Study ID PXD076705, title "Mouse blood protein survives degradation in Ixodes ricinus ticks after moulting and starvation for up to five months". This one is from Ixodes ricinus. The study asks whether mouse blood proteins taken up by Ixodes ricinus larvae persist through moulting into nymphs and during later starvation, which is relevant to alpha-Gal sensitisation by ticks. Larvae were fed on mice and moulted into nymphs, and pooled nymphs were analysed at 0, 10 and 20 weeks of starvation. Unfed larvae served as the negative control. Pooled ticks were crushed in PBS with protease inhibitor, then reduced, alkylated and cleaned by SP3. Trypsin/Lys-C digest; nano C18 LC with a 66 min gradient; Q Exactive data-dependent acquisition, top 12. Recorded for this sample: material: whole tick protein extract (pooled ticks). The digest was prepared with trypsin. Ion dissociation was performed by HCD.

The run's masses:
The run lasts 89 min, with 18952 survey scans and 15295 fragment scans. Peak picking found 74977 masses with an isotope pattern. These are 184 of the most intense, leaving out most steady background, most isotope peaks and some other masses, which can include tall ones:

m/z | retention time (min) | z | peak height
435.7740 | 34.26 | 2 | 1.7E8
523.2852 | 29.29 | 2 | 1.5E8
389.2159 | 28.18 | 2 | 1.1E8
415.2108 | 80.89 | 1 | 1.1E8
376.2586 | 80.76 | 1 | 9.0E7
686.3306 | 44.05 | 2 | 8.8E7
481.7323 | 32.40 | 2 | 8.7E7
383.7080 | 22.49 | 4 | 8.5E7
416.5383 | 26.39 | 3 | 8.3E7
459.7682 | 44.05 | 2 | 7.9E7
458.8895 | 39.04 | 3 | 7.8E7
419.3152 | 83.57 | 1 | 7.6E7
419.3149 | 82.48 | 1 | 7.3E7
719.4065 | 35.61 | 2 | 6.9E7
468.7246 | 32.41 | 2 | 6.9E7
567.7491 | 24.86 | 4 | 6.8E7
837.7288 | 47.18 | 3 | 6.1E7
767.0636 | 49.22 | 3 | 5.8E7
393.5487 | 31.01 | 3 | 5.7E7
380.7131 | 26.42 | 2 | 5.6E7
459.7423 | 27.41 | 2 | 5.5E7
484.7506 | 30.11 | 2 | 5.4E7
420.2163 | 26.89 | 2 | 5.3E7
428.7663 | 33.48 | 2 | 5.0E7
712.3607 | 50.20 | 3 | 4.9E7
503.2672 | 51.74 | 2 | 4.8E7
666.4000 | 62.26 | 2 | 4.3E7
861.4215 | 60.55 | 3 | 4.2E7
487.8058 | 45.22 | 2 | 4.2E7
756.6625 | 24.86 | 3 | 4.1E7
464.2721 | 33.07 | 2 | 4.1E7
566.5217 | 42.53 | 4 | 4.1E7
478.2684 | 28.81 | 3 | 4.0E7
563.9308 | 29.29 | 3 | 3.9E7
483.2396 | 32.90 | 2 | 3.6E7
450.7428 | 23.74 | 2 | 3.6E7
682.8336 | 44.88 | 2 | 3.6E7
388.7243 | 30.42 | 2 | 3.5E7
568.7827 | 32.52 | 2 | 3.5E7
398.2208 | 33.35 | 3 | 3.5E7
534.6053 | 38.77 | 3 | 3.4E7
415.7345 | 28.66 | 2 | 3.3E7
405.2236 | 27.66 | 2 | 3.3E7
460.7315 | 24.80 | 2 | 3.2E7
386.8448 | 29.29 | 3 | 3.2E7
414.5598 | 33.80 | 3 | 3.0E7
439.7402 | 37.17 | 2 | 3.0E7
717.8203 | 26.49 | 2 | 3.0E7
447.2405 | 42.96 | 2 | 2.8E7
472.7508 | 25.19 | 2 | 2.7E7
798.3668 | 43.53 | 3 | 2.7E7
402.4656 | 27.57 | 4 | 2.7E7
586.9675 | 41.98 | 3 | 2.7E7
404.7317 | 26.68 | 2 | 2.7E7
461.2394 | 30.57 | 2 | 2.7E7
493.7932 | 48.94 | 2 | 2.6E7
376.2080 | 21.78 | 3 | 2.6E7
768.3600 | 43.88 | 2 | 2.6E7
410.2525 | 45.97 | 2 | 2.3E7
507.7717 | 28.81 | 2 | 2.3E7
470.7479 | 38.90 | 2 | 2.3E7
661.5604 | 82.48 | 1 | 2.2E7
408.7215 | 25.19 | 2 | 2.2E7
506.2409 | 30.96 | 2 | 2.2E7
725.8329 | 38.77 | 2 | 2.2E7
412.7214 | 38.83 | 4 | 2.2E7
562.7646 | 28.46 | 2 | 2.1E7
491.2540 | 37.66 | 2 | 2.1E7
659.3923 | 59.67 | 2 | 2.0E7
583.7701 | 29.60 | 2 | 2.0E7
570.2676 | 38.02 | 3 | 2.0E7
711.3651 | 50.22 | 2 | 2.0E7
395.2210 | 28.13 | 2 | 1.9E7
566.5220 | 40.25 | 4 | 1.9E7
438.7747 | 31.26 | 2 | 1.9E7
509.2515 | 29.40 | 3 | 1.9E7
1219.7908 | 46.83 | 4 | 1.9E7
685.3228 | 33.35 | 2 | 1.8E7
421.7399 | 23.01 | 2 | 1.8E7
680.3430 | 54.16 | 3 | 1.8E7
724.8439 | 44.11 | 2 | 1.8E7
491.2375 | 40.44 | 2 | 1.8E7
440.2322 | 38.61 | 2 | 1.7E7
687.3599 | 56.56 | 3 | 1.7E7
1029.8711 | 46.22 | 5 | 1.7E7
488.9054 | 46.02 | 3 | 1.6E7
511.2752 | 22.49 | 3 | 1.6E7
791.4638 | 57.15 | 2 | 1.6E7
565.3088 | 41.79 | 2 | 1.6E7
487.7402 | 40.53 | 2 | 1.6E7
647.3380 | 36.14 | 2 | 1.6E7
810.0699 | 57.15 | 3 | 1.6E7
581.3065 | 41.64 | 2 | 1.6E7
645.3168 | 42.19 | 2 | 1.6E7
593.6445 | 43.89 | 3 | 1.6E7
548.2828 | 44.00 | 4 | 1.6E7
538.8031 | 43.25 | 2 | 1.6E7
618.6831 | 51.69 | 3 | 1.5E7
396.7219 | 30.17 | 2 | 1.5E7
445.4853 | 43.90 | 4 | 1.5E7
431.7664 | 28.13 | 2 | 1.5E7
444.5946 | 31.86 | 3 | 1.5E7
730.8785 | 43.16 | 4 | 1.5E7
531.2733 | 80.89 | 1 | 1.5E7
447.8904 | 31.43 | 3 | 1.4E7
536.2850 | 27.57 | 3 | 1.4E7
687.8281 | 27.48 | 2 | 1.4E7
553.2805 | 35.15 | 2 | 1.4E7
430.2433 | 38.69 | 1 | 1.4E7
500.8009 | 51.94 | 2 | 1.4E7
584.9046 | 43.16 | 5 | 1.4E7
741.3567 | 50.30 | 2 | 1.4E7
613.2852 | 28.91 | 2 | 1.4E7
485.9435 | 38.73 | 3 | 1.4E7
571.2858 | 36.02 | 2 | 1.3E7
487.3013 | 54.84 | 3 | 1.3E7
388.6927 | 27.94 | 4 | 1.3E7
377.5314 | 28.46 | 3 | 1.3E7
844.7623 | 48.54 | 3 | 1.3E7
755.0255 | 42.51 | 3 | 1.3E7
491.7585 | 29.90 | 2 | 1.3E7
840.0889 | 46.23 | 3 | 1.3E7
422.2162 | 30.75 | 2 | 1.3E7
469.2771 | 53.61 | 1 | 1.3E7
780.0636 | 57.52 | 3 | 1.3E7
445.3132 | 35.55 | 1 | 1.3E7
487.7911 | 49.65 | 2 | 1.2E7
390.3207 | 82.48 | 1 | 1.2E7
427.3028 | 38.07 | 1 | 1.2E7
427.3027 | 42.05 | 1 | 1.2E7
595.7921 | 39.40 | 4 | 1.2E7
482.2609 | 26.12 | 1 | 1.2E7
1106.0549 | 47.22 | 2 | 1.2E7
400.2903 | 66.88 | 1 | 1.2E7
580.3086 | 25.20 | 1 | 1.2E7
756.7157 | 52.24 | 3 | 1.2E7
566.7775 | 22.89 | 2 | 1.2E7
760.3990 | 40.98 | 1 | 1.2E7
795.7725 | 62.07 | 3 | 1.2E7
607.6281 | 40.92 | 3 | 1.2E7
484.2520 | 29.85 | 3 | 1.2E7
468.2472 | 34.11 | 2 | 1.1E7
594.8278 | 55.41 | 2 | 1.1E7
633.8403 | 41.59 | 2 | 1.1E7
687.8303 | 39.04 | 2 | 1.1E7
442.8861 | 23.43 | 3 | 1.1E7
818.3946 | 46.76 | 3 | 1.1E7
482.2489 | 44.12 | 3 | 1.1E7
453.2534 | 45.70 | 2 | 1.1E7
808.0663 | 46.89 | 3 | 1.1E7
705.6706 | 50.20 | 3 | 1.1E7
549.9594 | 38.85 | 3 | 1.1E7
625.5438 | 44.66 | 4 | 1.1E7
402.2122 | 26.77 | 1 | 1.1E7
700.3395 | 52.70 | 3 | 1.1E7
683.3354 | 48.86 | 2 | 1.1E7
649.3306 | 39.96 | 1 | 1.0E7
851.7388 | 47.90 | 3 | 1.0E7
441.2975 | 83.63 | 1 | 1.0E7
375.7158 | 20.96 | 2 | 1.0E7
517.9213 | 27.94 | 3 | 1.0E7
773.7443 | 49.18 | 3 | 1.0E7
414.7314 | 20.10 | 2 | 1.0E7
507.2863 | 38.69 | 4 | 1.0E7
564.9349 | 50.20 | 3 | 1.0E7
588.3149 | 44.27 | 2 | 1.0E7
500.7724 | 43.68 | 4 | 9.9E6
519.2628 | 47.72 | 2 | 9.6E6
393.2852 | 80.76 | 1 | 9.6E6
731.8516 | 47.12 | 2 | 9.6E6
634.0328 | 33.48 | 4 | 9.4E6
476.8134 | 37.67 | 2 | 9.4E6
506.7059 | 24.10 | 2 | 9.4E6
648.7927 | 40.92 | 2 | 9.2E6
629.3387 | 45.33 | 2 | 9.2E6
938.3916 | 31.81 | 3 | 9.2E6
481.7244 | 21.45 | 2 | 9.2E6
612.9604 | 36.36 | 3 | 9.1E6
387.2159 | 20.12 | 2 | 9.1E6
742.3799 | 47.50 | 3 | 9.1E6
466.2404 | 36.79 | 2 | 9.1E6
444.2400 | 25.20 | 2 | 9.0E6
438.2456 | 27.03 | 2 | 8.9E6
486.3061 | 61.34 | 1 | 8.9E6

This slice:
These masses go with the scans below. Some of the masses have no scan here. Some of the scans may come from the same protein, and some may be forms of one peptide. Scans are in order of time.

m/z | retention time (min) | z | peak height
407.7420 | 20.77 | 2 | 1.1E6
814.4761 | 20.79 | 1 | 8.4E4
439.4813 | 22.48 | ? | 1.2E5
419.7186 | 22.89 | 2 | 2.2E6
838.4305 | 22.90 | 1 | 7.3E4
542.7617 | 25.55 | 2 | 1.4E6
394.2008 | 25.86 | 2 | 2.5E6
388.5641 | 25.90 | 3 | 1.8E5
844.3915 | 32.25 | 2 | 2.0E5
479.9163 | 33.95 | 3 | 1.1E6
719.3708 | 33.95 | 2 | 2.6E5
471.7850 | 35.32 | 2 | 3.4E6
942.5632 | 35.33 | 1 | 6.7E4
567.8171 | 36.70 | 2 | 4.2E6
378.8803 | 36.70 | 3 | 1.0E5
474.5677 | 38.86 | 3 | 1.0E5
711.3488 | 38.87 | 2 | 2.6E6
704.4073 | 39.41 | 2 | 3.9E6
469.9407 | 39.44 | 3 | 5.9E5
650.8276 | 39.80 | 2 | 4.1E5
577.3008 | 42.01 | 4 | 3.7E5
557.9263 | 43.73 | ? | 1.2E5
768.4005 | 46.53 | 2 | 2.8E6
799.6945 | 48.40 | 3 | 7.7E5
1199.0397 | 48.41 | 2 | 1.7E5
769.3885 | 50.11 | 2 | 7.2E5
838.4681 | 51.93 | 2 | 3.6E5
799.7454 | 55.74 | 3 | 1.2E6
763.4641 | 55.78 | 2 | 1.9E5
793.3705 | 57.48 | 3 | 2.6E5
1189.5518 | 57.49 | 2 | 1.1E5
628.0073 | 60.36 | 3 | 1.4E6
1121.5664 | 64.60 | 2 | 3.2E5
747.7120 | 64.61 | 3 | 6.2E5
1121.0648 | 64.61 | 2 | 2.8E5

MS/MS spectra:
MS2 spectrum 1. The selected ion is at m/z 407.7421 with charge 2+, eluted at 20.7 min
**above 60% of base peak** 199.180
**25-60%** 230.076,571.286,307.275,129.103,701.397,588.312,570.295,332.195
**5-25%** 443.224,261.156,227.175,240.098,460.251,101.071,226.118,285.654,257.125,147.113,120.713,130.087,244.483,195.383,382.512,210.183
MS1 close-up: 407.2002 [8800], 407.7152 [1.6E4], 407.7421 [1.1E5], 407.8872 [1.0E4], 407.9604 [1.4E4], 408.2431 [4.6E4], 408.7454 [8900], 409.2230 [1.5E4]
Interpretation: LLQQANK (prob. 0.99)
Protein: Alpha-2-macroglobulin 2 splicing variant 1 (A0A6B0VH44)
Fragment annotation: imm. Q 101.07 | y1-H2O 129.10 | y1-NH3 130.09 | y1 147.11 | a2 199.18 | b2 227.18 | internal QQ 257.13 | y2 261.16 | y3 332.20 | y4-NH3 443.22 | y4 460.25 | y5-NH3 571.29 | y5 588.31 | y6 701.40

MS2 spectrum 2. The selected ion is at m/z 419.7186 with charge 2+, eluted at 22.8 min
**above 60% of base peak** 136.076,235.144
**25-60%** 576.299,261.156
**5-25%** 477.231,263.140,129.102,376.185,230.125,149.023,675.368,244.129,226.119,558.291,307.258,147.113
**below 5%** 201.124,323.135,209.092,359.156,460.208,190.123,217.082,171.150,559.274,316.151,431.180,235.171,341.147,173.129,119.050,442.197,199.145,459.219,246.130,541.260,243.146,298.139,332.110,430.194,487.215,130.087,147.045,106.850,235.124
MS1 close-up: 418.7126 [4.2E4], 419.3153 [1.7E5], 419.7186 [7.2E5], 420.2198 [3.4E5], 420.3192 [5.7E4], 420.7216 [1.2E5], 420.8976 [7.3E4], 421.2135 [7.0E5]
Interpretation: YVVTDNK (prob. 0.99)
Protein: Alpha-2-macroglobulin 2 splicing variant 1 (A0A6B0VH44)
Fragment annotation: y1-H2O 129.10 | y1-NH3 130.09 | imm. Y 136.08 | y1 147.11 | internal VV-CO 171.15 | internal VT-CO 173.13 | internal VV 199.15 | internal VT 201.12 | internal TD 217.08 | a2 235.14 | y2-H2O 243.15 | y2-NH3 244.13 | y2 261.16 | b2 263.14 | internal VTD-H2O 298.14 | internal VTD 316.15 | y3-NH3 359.16 | y3 376.19 | internal VTDN 430.19 | y4-H2O 459.22 | y4-NH3 460.21 | y4 477.23 | y5-H2O 558.29 | y5-NH3 559.27 | y5 576.30 | y6 675.37

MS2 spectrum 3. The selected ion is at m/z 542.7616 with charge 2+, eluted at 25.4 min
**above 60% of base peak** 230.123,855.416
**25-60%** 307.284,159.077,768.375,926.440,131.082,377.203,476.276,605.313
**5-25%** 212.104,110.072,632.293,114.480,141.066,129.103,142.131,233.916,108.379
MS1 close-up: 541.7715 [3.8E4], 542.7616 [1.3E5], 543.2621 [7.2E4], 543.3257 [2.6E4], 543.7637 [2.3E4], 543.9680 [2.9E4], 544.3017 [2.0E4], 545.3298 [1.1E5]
Interpretation: ASASYEVTEK (prob. 0.99)
Protein: Alpha-2-macroglobulin 2 splicing variant 1 (A0A6B0VH44)
Fragment annotation: y1-H2O 129.10 | a2 131.08 | b2-H2O 141.07 | b2 159.08 | b3-H2O 212.10 | y3 377.20 | y4 476.28 | y5 605.31 | y6 768.38 | y7 855.42 | y8 926.44

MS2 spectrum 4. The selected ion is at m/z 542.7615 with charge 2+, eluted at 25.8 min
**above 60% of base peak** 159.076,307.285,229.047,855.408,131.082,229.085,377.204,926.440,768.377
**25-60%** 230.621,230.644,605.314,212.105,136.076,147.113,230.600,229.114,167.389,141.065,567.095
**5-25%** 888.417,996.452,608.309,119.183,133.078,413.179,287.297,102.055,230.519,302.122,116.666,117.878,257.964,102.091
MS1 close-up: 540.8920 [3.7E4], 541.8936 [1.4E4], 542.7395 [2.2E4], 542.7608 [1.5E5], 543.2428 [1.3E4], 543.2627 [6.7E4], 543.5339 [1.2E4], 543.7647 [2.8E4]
The same precursor as scan 3 and at about the same time. Shared peaks include scan 3's b2, y3, y5, y6, y7 and y8.
Interpretation: ASASYEVTEK (prob. 0.99)
Protein: Alpha-2-macroglobulin 2 splicing variant 1 (A0A6B0VH44)
Fragment annotation: imm. E 102.06 | a2 131.08 | imm. Y 136.08 | b2-H2O 141.07 | y1 147.11 | b2 159.08 | b3-H2O 212.11 | y3 377.20 | y5 605.31 | y6 768.38 | y7 855.41 | y8 926.44 | y9-NH3 996.45

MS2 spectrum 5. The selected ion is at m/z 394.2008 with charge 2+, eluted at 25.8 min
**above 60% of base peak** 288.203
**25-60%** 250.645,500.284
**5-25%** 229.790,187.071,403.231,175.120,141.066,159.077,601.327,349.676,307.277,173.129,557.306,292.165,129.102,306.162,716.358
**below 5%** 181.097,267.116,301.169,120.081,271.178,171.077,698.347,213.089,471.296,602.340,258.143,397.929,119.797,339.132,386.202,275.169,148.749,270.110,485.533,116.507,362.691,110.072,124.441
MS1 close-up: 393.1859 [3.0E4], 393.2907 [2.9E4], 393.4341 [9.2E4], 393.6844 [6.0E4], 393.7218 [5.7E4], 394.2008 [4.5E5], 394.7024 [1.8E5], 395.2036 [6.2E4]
Interpretation: ADTPDLR (prob. 0.99)
Protein: Alpha-2-macroglobulin 2 splicing variant 1 (A0A6B0VH44)
Fragment annotation: a2 159.08 | y1 175.12 | b2 187.07 | internal PD 213.09 | y4++ 250.65 | b3-H2O 270.11 | y2-NH3 271.18 | y2 288.20 | y5-H2O++ 292.17 | y5++ 301.17 | y6-H2O++ 349.68 | y3-NH3 386.20 | y3 403.23 | y4 500.28 | y5 601.33 | y6-H2O 698.35 | y6 716.36

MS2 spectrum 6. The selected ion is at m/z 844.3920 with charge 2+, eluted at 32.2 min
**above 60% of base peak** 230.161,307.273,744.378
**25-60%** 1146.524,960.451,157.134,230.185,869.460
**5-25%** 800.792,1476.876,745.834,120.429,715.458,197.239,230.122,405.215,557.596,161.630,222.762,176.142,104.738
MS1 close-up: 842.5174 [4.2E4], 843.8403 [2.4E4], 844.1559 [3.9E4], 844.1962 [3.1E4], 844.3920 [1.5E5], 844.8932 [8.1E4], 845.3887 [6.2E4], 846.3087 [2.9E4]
Interpretation: AINNEGESEPLETER (prob. 0.90)
Protein: Putative bent (V5HZ17)
Fragment annotation: a2 157.13 | y3 405.22 | y6 744.38 | y8 960.45 | y10 1146.52

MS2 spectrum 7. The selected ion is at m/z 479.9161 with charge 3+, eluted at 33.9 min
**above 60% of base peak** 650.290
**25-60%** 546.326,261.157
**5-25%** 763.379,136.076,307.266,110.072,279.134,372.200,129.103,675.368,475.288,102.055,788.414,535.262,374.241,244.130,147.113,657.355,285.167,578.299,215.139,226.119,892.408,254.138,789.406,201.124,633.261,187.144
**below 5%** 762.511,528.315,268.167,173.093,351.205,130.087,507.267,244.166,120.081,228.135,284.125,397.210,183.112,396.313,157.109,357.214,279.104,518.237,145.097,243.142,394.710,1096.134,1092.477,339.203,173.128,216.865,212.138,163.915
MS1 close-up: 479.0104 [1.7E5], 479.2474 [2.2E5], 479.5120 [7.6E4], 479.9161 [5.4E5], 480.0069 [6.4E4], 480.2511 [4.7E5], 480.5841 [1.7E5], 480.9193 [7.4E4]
Interpretation: RQSYDLEATLNK (prob. 0.99)
Protein: Alpha-2-macroglobulin 2 splicing variant 1 (A0A6B0VH44)
Fragment annotation: imm. E 102.06 | y1-H2O 129.10 | y1-NH3 130.09 | imm. Y 136.08 | internal AT-CO 145.10 | y1 147.11 | internal AT 173.09 | internal TL-CO 187.14 | internal TL 215.14 | internal LN 228.14 | y2-NH3 244.13 | y2 261.16 | b2 285.17 | y3-NH3 357.21 | b3 372.20 | y3 374.24 | y4 475.29 | a4 507.27 | b4-NH3 518.24 | y5-H2O 528.32 | b4 535.26 | y5 546.33 | b5-NH3 633.26 | b5 650.29 | y6-H2O 657.36 | y6 675.37 | b6 763.38

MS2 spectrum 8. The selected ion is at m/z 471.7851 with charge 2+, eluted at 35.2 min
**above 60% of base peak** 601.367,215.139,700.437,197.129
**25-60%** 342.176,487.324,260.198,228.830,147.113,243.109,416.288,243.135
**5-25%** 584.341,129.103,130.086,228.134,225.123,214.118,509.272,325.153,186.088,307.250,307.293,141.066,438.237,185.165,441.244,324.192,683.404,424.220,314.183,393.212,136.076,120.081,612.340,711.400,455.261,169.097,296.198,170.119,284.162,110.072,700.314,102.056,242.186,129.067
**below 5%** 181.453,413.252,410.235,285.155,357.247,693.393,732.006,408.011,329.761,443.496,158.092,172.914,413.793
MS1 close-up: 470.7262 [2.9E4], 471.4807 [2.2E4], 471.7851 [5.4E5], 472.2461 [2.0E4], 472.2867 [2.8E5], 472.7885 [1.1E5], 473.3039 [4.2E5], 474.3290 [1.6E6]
Interpretation: ELVNAGVIK (prob. 0.99)
Protein: Alpha-2-macroglobulin 2 splicing variant 1 (A0A6B0VH44)
Fragment annotation: a1 102.06 | internal AG 129.07 | y1-H2O 129.10 | y1-NH3 130.09 | y1 147.11 | internal NA-CO 158.09 | internal NA 186.09 | internal VN 214.12 | a2 215.14 | b2-H2O 225.12 | internal AGV 228.13 | y2-H2O 242.19 | internal NAG 243.11 | b2 243.14 | y2 260.20 | internal VNA 285.16 | b3-H2O 324.19 | internal VNAG 342.18 | y4 416.29 | b4-H2O 438.24 | y5 487.32 | b5-H2O 509.27 | y6-NH3 584.34 | y6 601.37 | y7-NH3 683.40 | y7 700.44

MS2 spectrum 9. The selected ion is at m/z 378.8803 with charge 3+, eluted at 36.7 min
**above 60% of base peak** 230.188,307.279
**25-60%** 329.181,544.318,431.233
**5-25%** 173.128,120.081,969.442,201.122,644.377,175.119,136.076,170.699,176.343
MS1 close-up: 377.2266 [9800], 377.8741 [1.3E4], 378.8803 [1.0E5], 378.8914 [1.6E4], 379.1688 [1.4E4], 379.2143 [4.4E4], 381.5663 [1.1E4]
Interpretation: SIQYVLQQR (prob. 0.99)
Protein: Alpha-2-macroglobulin 2 splicing variant 1 (A0A6B0VH44)
Fragment annotation: imm. Y 136.08 | a2 173.13 | y1 175.12 | b2 201.12 | b3 329.18 | y3 431.23 | y4 544.32

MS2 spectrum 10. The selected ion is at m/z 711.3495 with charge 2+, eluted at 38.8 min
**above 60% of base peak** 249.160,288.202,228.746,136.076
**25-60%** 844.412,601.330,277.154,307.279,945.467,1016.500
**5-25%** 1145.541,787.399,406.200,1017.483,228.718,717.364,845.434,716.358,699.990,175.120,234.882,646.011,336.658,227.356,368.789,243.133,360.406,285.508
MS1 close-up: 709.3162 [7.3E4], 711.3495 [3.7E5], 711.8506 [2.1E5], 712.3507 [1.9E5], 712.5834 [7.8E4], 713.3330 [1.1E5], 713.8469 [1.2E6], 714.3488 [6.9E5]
Against scan 5, the neutral mass is about 634.30 Da heavier. Recurring here: that scan's y1, y2, y5 and y6.
Interpretation: YLEATGADTPDLR (prob. 0.99)
Protein: Alpha-2-macroglobulin 2 splicing variant 1 (A0A6B0VH44)
Fragment annotation: imm. Y 136.08 | y1 175.12 | internal LE 243.13 | a2 249.16 | b2 277.15 | y2 288.20 | b3 406.20 | y5 601.33 | y6 716.36 | y7 787.40 | y8 844.41 | y9 945.47 | y10 1016.50 | y11 1145.54

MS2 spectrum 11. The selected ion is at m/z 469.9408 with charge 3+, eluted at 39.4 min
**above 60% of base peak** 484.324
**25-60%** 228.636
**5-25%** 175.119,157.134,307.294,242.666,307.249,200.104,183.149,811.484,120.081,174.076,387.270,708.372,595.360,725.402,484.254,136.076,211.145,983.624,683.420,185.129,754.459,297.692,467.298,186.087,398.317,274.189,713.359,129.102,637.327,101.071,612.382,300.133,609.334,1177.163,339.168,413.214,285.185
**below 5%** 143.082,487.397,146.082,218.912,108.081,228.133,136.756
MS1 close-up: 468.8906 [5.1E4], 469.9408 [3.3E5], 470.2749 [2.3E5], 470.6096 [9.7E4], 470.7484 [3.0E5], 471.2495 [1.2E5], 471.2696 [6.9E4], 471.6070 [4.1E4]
Interpretation: ALGQNLGAAQPIVR (prob. 0.99)
Protein: Alpha-2-macroglobulin 2 splicing variant 1 (A0A6B0VH44)
Fragment annotation: imm. Q 101.07 | internal AA 143.08 | a2 157.13 | y1 175.12 | internal PI-CO 183.15 | b2 185.13 | internal GQ 186.09 | internal AQ 200.10 | internal PI 211.15 | internal NL 228.13 | y4++ 242.67 | y2 274.19 | internal GQN 300.13 | y3 387.27 | internal LGQN 413.21 | y4-NH3 467.30 | b5 484.25 | y4 484.32 | y5-NH3 595.36 | y5 612.38 | b7-NH3 637.33 | y6 683.42 | b8-NH3 708.37 | b8 725.40 | y7 754.46 | y8 811.48

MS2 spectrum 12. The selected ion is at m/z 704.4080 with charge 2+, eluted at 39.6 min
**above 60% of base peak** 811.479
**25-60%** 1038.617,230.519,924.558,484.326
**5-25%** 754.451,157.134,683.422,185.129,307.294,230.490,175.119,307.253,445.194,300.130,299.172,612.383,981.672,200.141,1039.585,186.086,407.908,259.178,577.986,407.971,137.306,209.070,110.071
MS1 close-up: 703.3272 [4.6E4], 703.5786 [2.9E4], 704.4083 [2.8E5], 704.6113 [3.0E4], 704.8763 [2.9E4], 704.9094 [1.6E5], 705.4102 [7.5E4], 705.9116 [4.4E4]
The same neutral mass as scan 11, at another charge and at about the same time. The peaks in common include that scan's b2, y1, y4, y5, y6, y7 and y8.
Interpretation: ALGQNLGAAQPIVR (prob. 0.99)
Protein: Alpha-2-macroglobulin 2 splicing variant 1 (A0A6B0VH44)
Fragment annotation: a2 157.13 | y1 175.12 | b2 185.13 | internal GQ 186.09 | internal LGQ 299.17 | internal GQN 300.13 | y4 484.33 | y5 612.38 | y6 683.42 | y7 754.45 | y8 811.48 | y9 924.56 | y10 1038.62

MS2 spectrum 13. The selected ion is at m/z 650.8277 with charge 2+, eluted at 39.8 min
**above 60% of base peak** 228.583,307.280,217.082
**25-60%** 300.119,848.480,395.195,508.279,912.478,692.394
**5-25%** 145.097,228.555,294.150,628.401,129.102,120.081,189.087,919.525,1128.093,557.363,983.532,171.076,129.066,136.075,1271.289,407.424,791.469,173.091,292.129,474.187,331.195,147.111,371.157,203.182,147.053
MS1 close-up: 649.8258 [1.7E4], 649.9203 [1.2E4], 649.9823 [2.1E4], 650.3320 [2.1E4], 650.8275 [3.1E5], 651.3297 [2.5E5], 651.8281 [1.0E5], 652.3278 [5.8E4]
Interpretation: TDTAGYAILTM(+15.99)K (prob. 0.99)
Protein: Alpha-2-macroglobulin 2 splicing variant 1 (A0A6B0VH44)
Fragment annotation: y1-H2O 129.10 | imm. Y 136.08 | y1 147.11 | a2 189.09 | b2 217.08 | internal AGY 292.13 | y2 294.15 | b3-H2O 300.12 | y3-CH4SO 331.20 | b4-H2O 371.16 | y3 395.20 | y4 508.28 | y5-CH4SO 557.36 | y6-CH4SO 628.40 | y6 692.39 | y7-CH4SO 791.47 | y8 912.48 | y9-CH4SO 919.53 | y9 983.53

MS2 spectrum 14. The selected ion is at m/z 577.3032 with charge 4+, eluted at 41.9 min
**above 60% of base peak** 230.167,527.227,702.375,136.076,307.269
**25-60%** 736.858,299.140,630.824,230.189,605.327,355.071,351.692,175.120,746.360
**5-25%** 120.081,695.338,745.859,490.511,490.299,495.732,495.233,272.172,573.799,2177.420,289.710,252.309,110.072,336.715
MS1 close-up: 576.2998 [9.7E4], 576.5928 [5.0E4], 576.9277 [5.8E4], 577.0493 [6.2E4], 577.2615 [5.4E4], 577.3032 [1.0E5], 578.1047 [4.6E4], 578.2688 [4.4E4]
Interpretation: RVGEDGRLVYDETLPDTITR at M+1 (prob. 0.90)
Protein: Alpha-2-macroglobulin 2 splicing variant 1 (A0A6B0VH44)
Fragment annotation: b2-NH3++ 120.08 | imm. Y 136.08 | y1 175.12 | b6-NH3++ 299.14 | y6++ 351.69 | y4 490.30 | y5 605.33 | b11++ 630.82 | b12++ 695.34 | y6 702.38 | b13-H2O++ 736.86 | b13++ 745.86 | b13++ 13C 746.36

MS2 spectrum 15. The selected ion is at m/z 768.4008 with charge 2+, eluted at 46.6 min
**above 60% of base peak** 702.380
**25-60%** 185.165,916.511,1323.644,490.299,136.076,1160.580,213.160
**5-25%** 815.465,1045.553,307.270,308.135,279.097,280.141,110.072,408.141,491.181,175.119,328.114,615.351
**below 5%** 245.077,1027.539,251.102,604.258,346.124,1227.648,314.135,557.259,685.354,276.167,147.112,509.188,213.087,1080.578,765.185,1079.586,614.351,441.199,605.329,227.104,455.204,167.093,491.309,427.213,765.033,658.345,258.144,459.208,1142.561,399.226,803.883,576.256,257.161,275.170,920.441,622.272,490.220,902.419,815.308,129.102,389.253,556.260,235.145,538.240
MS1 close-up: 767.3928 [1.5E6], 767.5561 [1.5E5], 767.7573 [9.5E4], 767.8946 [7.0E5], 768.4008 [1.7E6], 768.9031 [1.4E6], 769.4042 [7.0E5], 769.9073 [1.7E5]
Interpretation: LVYDETLPDTITR (prob. 0.99)
Protein: Alpha-2-macroglobulin 2 splicing variant 1 (A0A6B0VH44)
Fragment annotation: imm. Y 136.08 | y1 175.12 | a2 185.17 | internal PD 213.09 | b2 213.16 | internal DE 245.08 | internal YD-CO 251.10 | y2 276.17 | internal YD 279.10 | internal PDT 314.14 | internal DET-H2O 328.11 | internal DET 346.12 | y3 389.25 | y7-H2O++ 399.23 | internal YDE 408.14 | internal DETL 459.21 | y4 490.30 | internal YDET 509.19 | y5 605.33 | y6-NH3 685.35 | y6 702.38 | y7 815.47 | y8 916.51 | y9-H2O 1027.54 | y9 1045.55 | y10-H2O 1142.56 | y10 1160.58 | y11 1323.64

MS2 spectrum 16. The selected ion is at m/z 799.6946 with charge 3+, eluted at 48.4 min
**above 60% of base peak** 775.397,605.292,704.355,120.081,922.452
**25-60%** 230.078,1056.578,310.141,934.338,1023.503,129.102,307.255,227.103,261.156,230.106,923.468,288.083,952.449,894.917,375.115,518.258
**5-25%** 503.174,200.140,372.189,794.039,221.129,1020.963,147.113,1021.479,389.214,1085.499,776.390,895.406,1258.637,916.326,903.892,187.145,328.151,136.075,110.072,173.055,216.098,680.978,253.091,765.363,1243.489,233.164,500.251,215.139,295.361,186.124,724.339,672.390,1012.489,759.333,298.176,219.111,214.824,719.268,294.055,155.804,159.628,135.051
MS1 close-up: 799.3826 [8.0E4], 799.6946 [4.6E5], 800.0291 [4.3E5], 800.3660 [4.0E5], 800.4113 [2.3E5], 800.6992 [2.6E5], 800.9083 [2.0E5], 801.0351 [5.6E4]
Interpretation: DGDSQSGATDPETLTFAVSEQNK (prob. 0.99)
Protein: Alpha-2-macroglobulin 2 splicing variant 1 (A0A6B0VH44)
Fragment annotation: imm. F 120.08 | y1-H2O 129.10 | y1 147.11 | b2 173.06 | internal TL-CO 187.15 | internal TL 215.14 | internal SQ 216.10 | internal FA 219.11 | internal PE 227.10 | y2 261.16 | b3 288.08 | internal PET-H2O 310.14 | internal PET 328.15 | y3-NH3 372.19 | b4 375.12 | y3 389.21 | y4-H2O 500.25 | b5 503.17 | y4 518.26 | y5 605.29 | y6 704.36 | y7 775.40 | b10-H2O 916.33 | y8 922.45 | b10 934.34 | y9 1023.50

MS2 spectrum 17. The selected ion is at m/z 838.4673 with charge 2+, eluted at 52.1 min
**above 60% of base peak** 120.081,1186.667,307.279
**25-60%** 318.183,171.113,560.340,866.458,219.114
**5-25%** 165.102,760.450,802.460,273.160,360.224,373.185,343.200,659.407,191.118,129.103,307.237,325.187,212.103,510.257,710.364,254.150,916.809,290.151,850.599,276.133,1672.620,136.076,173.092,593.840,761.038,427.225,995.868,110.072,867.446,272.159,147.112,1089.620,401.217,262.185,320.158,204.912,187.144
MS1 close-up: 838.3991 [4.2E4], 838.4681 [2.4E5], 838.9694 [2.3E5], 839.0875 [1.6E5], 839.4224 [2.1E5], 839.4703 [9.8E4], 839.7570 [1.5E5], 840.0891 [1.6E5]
Interpretation: VAFATPTDLTVTVNVK (prob. 0.99)
Protein: Alpha-2-macroglobulin 2 splicing variant 1 (A0A6B0VH44)
Fragment annotation: imm. F 120.08 | y1-H2O 129.10 | y1 147.11 | b2 171.11 | internal AT 173.09 | internal AF-CO 191.12 | internal AF 219.11 | internal AFA 290.15 | b3 318.18 | internal FAT 320.16 | y3-NH3 343.20 | y3 360.22 | y5 560.34 | y11++ 593.84 | y6 659.41 | y7 760.45 | y10 1089.62 | y11 1186.67

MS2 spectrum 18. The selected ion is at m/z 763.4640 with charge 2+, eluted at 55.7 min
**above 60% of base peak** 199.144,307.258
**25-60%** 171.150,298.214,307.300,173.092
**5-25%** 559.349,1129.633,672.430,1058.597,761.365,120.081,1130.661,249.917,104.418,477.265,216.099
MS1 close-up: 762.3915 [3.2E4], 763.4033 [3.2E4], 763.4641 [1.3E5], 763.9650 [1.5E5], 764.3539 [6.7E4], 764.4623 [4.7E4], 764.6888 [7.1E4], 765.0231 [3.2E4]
Interpretation: VVVVATGDILALEVK (prob. 0.90)
Protein: Alpha-2-macroglobulin 2 splicing variant 1 (A0A6B0VH44)
Fragment annotation: a2 171.15 | internal AT 173.09 | b2 199.14 | b3 298.21 | y5 559.35 | y6 672.43 | y10 1058.60 | y11 1129.63

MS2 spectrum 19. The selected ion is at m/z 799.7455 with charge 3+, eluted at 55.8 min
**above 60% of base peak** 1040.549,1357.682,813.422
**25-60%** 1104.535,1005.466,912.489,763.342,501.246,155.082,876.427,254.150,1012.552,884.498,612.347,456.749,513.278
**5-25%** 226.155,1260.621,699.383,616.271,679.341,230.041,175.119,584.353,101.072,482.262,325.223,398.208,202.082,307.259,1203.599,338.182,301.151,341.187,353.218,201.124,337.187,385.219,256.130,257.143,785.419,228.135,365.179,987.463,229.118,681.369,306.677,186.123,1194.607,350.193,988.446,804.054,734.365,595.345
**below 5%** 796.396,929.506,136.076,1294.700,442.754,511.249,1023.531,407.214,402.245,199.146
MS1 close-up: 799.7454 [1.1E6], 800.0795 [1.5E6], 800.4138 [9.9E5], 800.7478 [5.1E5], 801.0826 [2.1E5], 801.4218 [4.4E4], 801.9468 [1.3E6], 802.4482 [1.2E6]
Interpretation: RDLQVSNVQPGVVELFDYYR (prob. 0.99)
Protein: Alpha-2-macroglobulin 2 splicing variant 1 (A0A6B0VH44)
Fragment annotation: imm. Q 101.07 | imm. Y 136.08 | internal PG 155.08 | y1 175.12 | internal VV 199.15 | internal DL-CO 201.12 | internal SN 202.08 | internal QV 228.14 | internal DL 229.12 | internal PGV 254.15 | b4++ 257.14 | internal VSN 301.15 | b5++ 306.68 | y2 338.18 | b6-H2O++ 341.19 | b6++ 350.19 | internal PGVV 353.22 | b3 385.22 | b7-H2O++ 398.21 | b7++ 407.21 | b8++ 456.75 | internal PGVVE 482.26 | y3 501.25 | b4 513.28 | a5 584.35 | internal PGVVEL 595.35 | b5 612.35 | y4 616.27 | y11++ 679.34 | b6-H2O 681.37 | b6 699.38 | y12-H2O++ 734.37 | y5 763.34 | b7-NH3 796.40 | b7 813.42 | y6 876.43 | a8 884.50 | b8 912.49 | y7-H2O 987.46 | y7-NH3 988.45 | y7 1005.47 | a9 1012.55 | b9-NH3 1023.53 | b9 1040.55 | y8 1104.54 | y9 1203.60 | y10 1260.62 | y11 1357.68

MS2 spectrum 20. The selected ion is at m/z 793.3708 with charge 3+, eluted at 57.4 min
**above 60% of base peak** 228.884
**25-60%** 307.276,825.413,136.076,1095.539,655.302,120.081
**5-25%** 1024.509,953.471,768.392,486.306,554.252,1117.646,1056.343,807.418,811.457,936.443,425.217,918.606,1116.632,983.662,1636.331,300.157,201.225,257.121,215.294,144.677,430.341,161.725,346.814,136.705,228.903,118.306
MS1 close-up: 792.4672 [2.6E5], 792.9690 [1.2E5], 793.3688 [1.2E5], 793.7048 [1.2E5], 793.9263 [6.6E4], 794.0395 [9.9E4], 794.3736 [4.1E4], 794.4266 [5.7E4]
Interpretation: YSFSYSQAYSVAAQGLTEYSR (prob. 0.90)
Protein: Alpha-2-macroglobulin 2 splicing variant 1 (A0A6B0VH44)
Fragment annotation: imm. F 120.08 | imm. Y 136.08 | y3 425.22 | y4 554.25 | y5 655.30 | y6 768.39 | y7 825.41 | y8-NH3 936.44 | y8 953.47 | y9 1024.51 | y10 1095.54

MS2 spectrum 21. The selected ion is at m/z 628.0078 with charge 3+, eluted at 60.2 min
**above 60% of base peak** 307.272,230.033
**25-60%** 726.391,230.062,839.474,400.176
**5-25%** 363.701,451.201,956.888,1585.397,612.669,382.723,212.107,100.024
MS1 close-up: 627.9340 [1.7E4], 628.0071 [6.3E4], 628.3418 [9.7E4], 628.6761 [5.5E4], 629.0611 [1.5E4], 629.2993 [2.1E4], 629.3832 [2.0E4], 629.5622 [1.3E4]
Interpretation: RGEVANVILTAFSYVDK (prob. 0.60) / another sequence or form (prob. 0.40)
Protein: Alpha-2-macroglobulin 2 splicing variant 1 (A0A6B0VH44), if the peptide is right
Fragment annotation: b7++ 363.70 | b7 726.39 | b8 839.47

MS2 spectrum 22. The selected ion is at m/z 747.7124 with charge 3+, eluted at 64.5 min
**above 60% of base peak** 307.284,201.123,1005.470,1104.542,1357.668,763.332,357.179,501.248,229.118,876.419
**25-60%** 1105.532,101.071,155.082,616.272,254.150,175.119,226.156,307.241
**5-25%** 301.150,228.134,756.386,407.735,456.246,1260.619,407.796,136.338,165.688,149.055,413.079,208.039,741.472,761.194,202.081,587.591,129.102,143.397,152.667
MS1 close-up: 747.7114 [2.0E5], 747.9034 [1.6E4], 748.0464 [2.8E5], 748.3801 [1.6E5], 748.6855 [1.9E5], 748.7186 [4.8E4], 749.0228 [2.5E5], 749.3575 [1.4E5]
Compared with scan 19, the neutral mass is about 156.10 Da lighter. Shared peaks include that scan's y3, y4, y5, y6, y7, y8, y10 and y11. Shifted by that mass: that scan's b3 to 229.12 (b2 here), b4 to 357.18 (b3 here), b5 to 456.25 (b4 here), b8 to 756.39 (b7 here).
Interpretation: DLQVSNVQPGVVELFDYYR (prob. 0.99)
Protein: Alpha-2-macroglobulin 2 splicing variant 1 (A0A6B0VH44)
Fragment annotation: imm. Q 101.07 | internal PG 155.08 | y1 175.12 | a2 201.12 | internal SN 202.08 | internal QV 228.13 | b2 229.12 | internal PGV 254.15 | internal VSN 301.15 | b3 357.18 | b4 456.25 | y3 501.25 | y4 616.27 | b7 756.39 | y5 763.33 | y6 876.42 | y7 1005.47 | y8 1104.54 | y10 1260.62 | y11 1357.67

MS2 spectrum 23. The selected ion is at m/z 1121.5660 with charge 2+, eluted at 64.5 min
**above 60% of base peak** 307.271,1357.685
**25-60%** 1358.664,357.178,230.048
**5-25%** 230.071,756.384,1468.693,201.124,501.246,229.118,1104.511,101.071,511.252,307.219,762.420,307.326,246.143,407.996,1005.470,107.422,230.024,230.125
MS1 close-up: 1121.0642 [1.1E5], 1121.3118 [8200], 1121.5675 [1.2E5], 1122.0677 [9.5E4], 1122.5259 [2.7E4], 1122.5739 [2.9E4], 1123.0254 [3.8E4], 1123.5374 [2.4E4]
Interpretation: DLQVSNVQPGVVELFDYYR at M+1 (prob. 0.90)
Protein: Alpha-2-macroglobulin 2 splicing variant 1 (A0A6B0VH44)
Fragment annotation: imm. Q 101.07 | a2 201.12 | b2 229.12 | b3 357.18 | y3 501.25 | b7 756.38 | y7 1005.47 | y11 1357.69 | y12-NH3 1468.69

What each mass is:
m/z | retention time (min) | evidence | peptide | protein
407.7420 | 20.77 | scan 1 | LLQQANK | Alpha-2-macroglobulin 2 splicing variant 1 (A0A6B0VH44)
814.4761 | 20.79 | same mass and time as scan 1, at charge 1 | LLQQANK | Alpha-2-macroglobulin 2 splicing variant 1 (A0A6B0VH44)
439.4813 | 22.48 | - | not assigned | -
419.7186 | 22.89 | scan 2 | YVVTDNK | Alpha-2-macroglobulin 2 splicing variant 1 (A0A6B0VH44)
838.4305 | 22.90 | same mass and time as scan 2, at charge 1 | YVVTDNK | Alpha-2-macroglobulin 2 splicing variant 1 (A0A6B0VH44)
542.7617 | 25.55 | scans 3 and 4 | ASASYEVTEK | Alpha-2-macroglobulin 2 splicing variant 1 (A0A6B0VH44)
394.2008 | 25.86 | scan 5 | ADTPDLR | Alpha-2-macroglobulin 2 splicing variant 1 (A0A6B0VH44)
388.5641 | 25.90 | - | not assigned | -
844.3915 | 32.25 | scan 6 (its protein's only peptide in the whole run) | AINNEGESEPLETER | Putative bent (V5HZ17) (rests on one peptide)
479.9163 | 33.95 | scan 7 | RQSYDLEATLNK | Alpha-2-macroglobulin 2 splicing variant 1 (A0A6B0VH44)
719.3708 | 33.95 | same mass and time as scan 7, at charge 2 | RQSYDLEATLNK | Alpha-2-macroglobulin 2 splicing variant 1 (A0A6B0VH44)
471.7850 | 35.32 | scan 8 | ELVNAGVIK | Alpha-2-macroglobulin 2 splicing variant 1 (A0A6B0VH44)
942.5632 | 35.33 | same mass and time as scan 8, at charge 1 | ELVNAGVIK | Alpha-2-macroglobulin 2 splicing variant 1 (A0A6B0VH44)
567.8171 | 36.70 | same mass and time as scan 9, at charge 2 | SIQYVLQQR | Alpha-2-macroglobulin 2 splicing variant 1 (A0A6B0VH44)
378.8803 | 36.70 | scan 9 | SIQYVLQQR | Alpha-2-macroglobulin 2 splicing variant 1 (A0A6B0VH44)
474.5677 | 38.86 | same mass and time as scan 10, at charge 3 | YLEATGADTPDLR | Alpha-2-macroglobulin 2 splicing variant 1 (A0A6B0VH44)
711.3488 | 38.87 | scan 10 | YLEATGADTPDLR | Alpha-2-macroglobulin 2 splicing variant 1 (A0A6B0VH44)
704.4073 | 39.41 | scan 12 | ALGQNLGAAQPIVR | Alpha-2-macroglobulin 2 splicing variant 1 (A0A6B0VH44)
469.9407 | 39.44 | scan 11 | ALGQNLGAAQPIVR | Alpha-2-macroglobulin 2 splicing variant 1 (A0A6B0VH44)
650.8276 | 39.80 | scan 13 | TDTAGYAILTM(+15.99)K | Alpha-2-macroglobulin 2 splicing variant 1 (A0A6B0VH44)
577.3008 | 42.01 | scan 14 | RVGEDGRLVYDETLPDTITR at M+1 | Alpha-2-macroglobulin 2 splicing variant 1 (A0A6B0VH44)
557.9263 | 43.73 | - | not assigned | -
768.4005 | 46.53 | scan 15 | LVYDETLPDTITR | Alpha-2-macroglobulin 2 splicing variant 1 (A0A6B0VH44)
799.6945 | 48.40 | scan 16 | DGDSQSGATDPETLTFAVSEQNK | Alpha-2-macroglobulin 2 splicing variant 1 (A0A6B0VH44)
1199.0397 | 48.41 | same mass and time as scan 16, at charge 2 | DGDSQSGATDPETLTFAVSEQNK | Alpha-2-macroglobulin 2 splicing variant 1 (A0A6B0VH44)
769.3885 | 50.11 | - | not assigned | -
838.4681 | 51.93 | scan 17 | VAFATPTDLTVTVNVK | Alpha-2-macroglobulin 2 splicing variant 1 (A0A6B0VH44)
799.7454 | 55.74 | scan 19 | RDLQVSNVQPGVVELFDYYR | Alpha-2-macroglobulin 2 splicing variant 1 (A0A6B0VH44)
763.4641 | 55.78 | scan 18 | VVVVATGDILALEVK | Alpha-2-macroglobulin 2 splicing variant 1 (A0A6B0VH44)
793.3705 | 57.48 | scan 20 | YSFSYSQAYSVAAQGLTEYSR | Alpha-2-macroglobulin 2 splicing variant 1 (A0A6B0VH44)
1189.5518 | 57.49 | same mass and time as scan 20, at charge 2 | YSFSYSQAYSVAAQGLTEYSR | Alpha-2-macroglobulin 2 splicing variant 1 (A0A6B0VH44)
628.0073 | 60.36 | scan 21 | RGEVANVILTAFSYVDK (uncertain) | Alpha-2-macroglobulin 2 splicing variant 1 (A0A6B0VH44), if the peptide is right
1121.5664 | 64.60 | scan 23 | DLQVSNVQPGVVELFDYYR at M+1 | Alpha-2-macroglobulin 2 splicing variant 1 (A0A6B0VH44)
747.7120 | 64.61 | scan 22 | DLQVSNVQPGVVELFDYYR | Alpha-2-macroglobulin 2 splicing variant 1 (A0A6B0VH44)
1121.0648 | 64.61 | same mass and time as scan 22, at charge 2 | DLQVSNVQPGVVELFDYYR | Alpha-2-macroglobulin 2 splicing variant 1 (A0A6B0VH44)

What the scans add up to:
- Scans 1, 2, 3, 4, 5, 7, 8, 9, 10, 11, 12, 13, 14, 15, 16, 17, 18, 19, 20, 22 and 23: 18 peptides of Alpha-2-macroglobulin 2 splicing variant 1 (A0A6B0VH44). These scans cover residues 848-867, 1054-1068, 1096-1108, 1171-1179, 1265-1271, 1283-1308, 1318-1377, 1388-1399, 1474-1482, 1484-1490, 1511-1530 and 1535-1544 of its 1567 residues. Scan 21 may belong here too.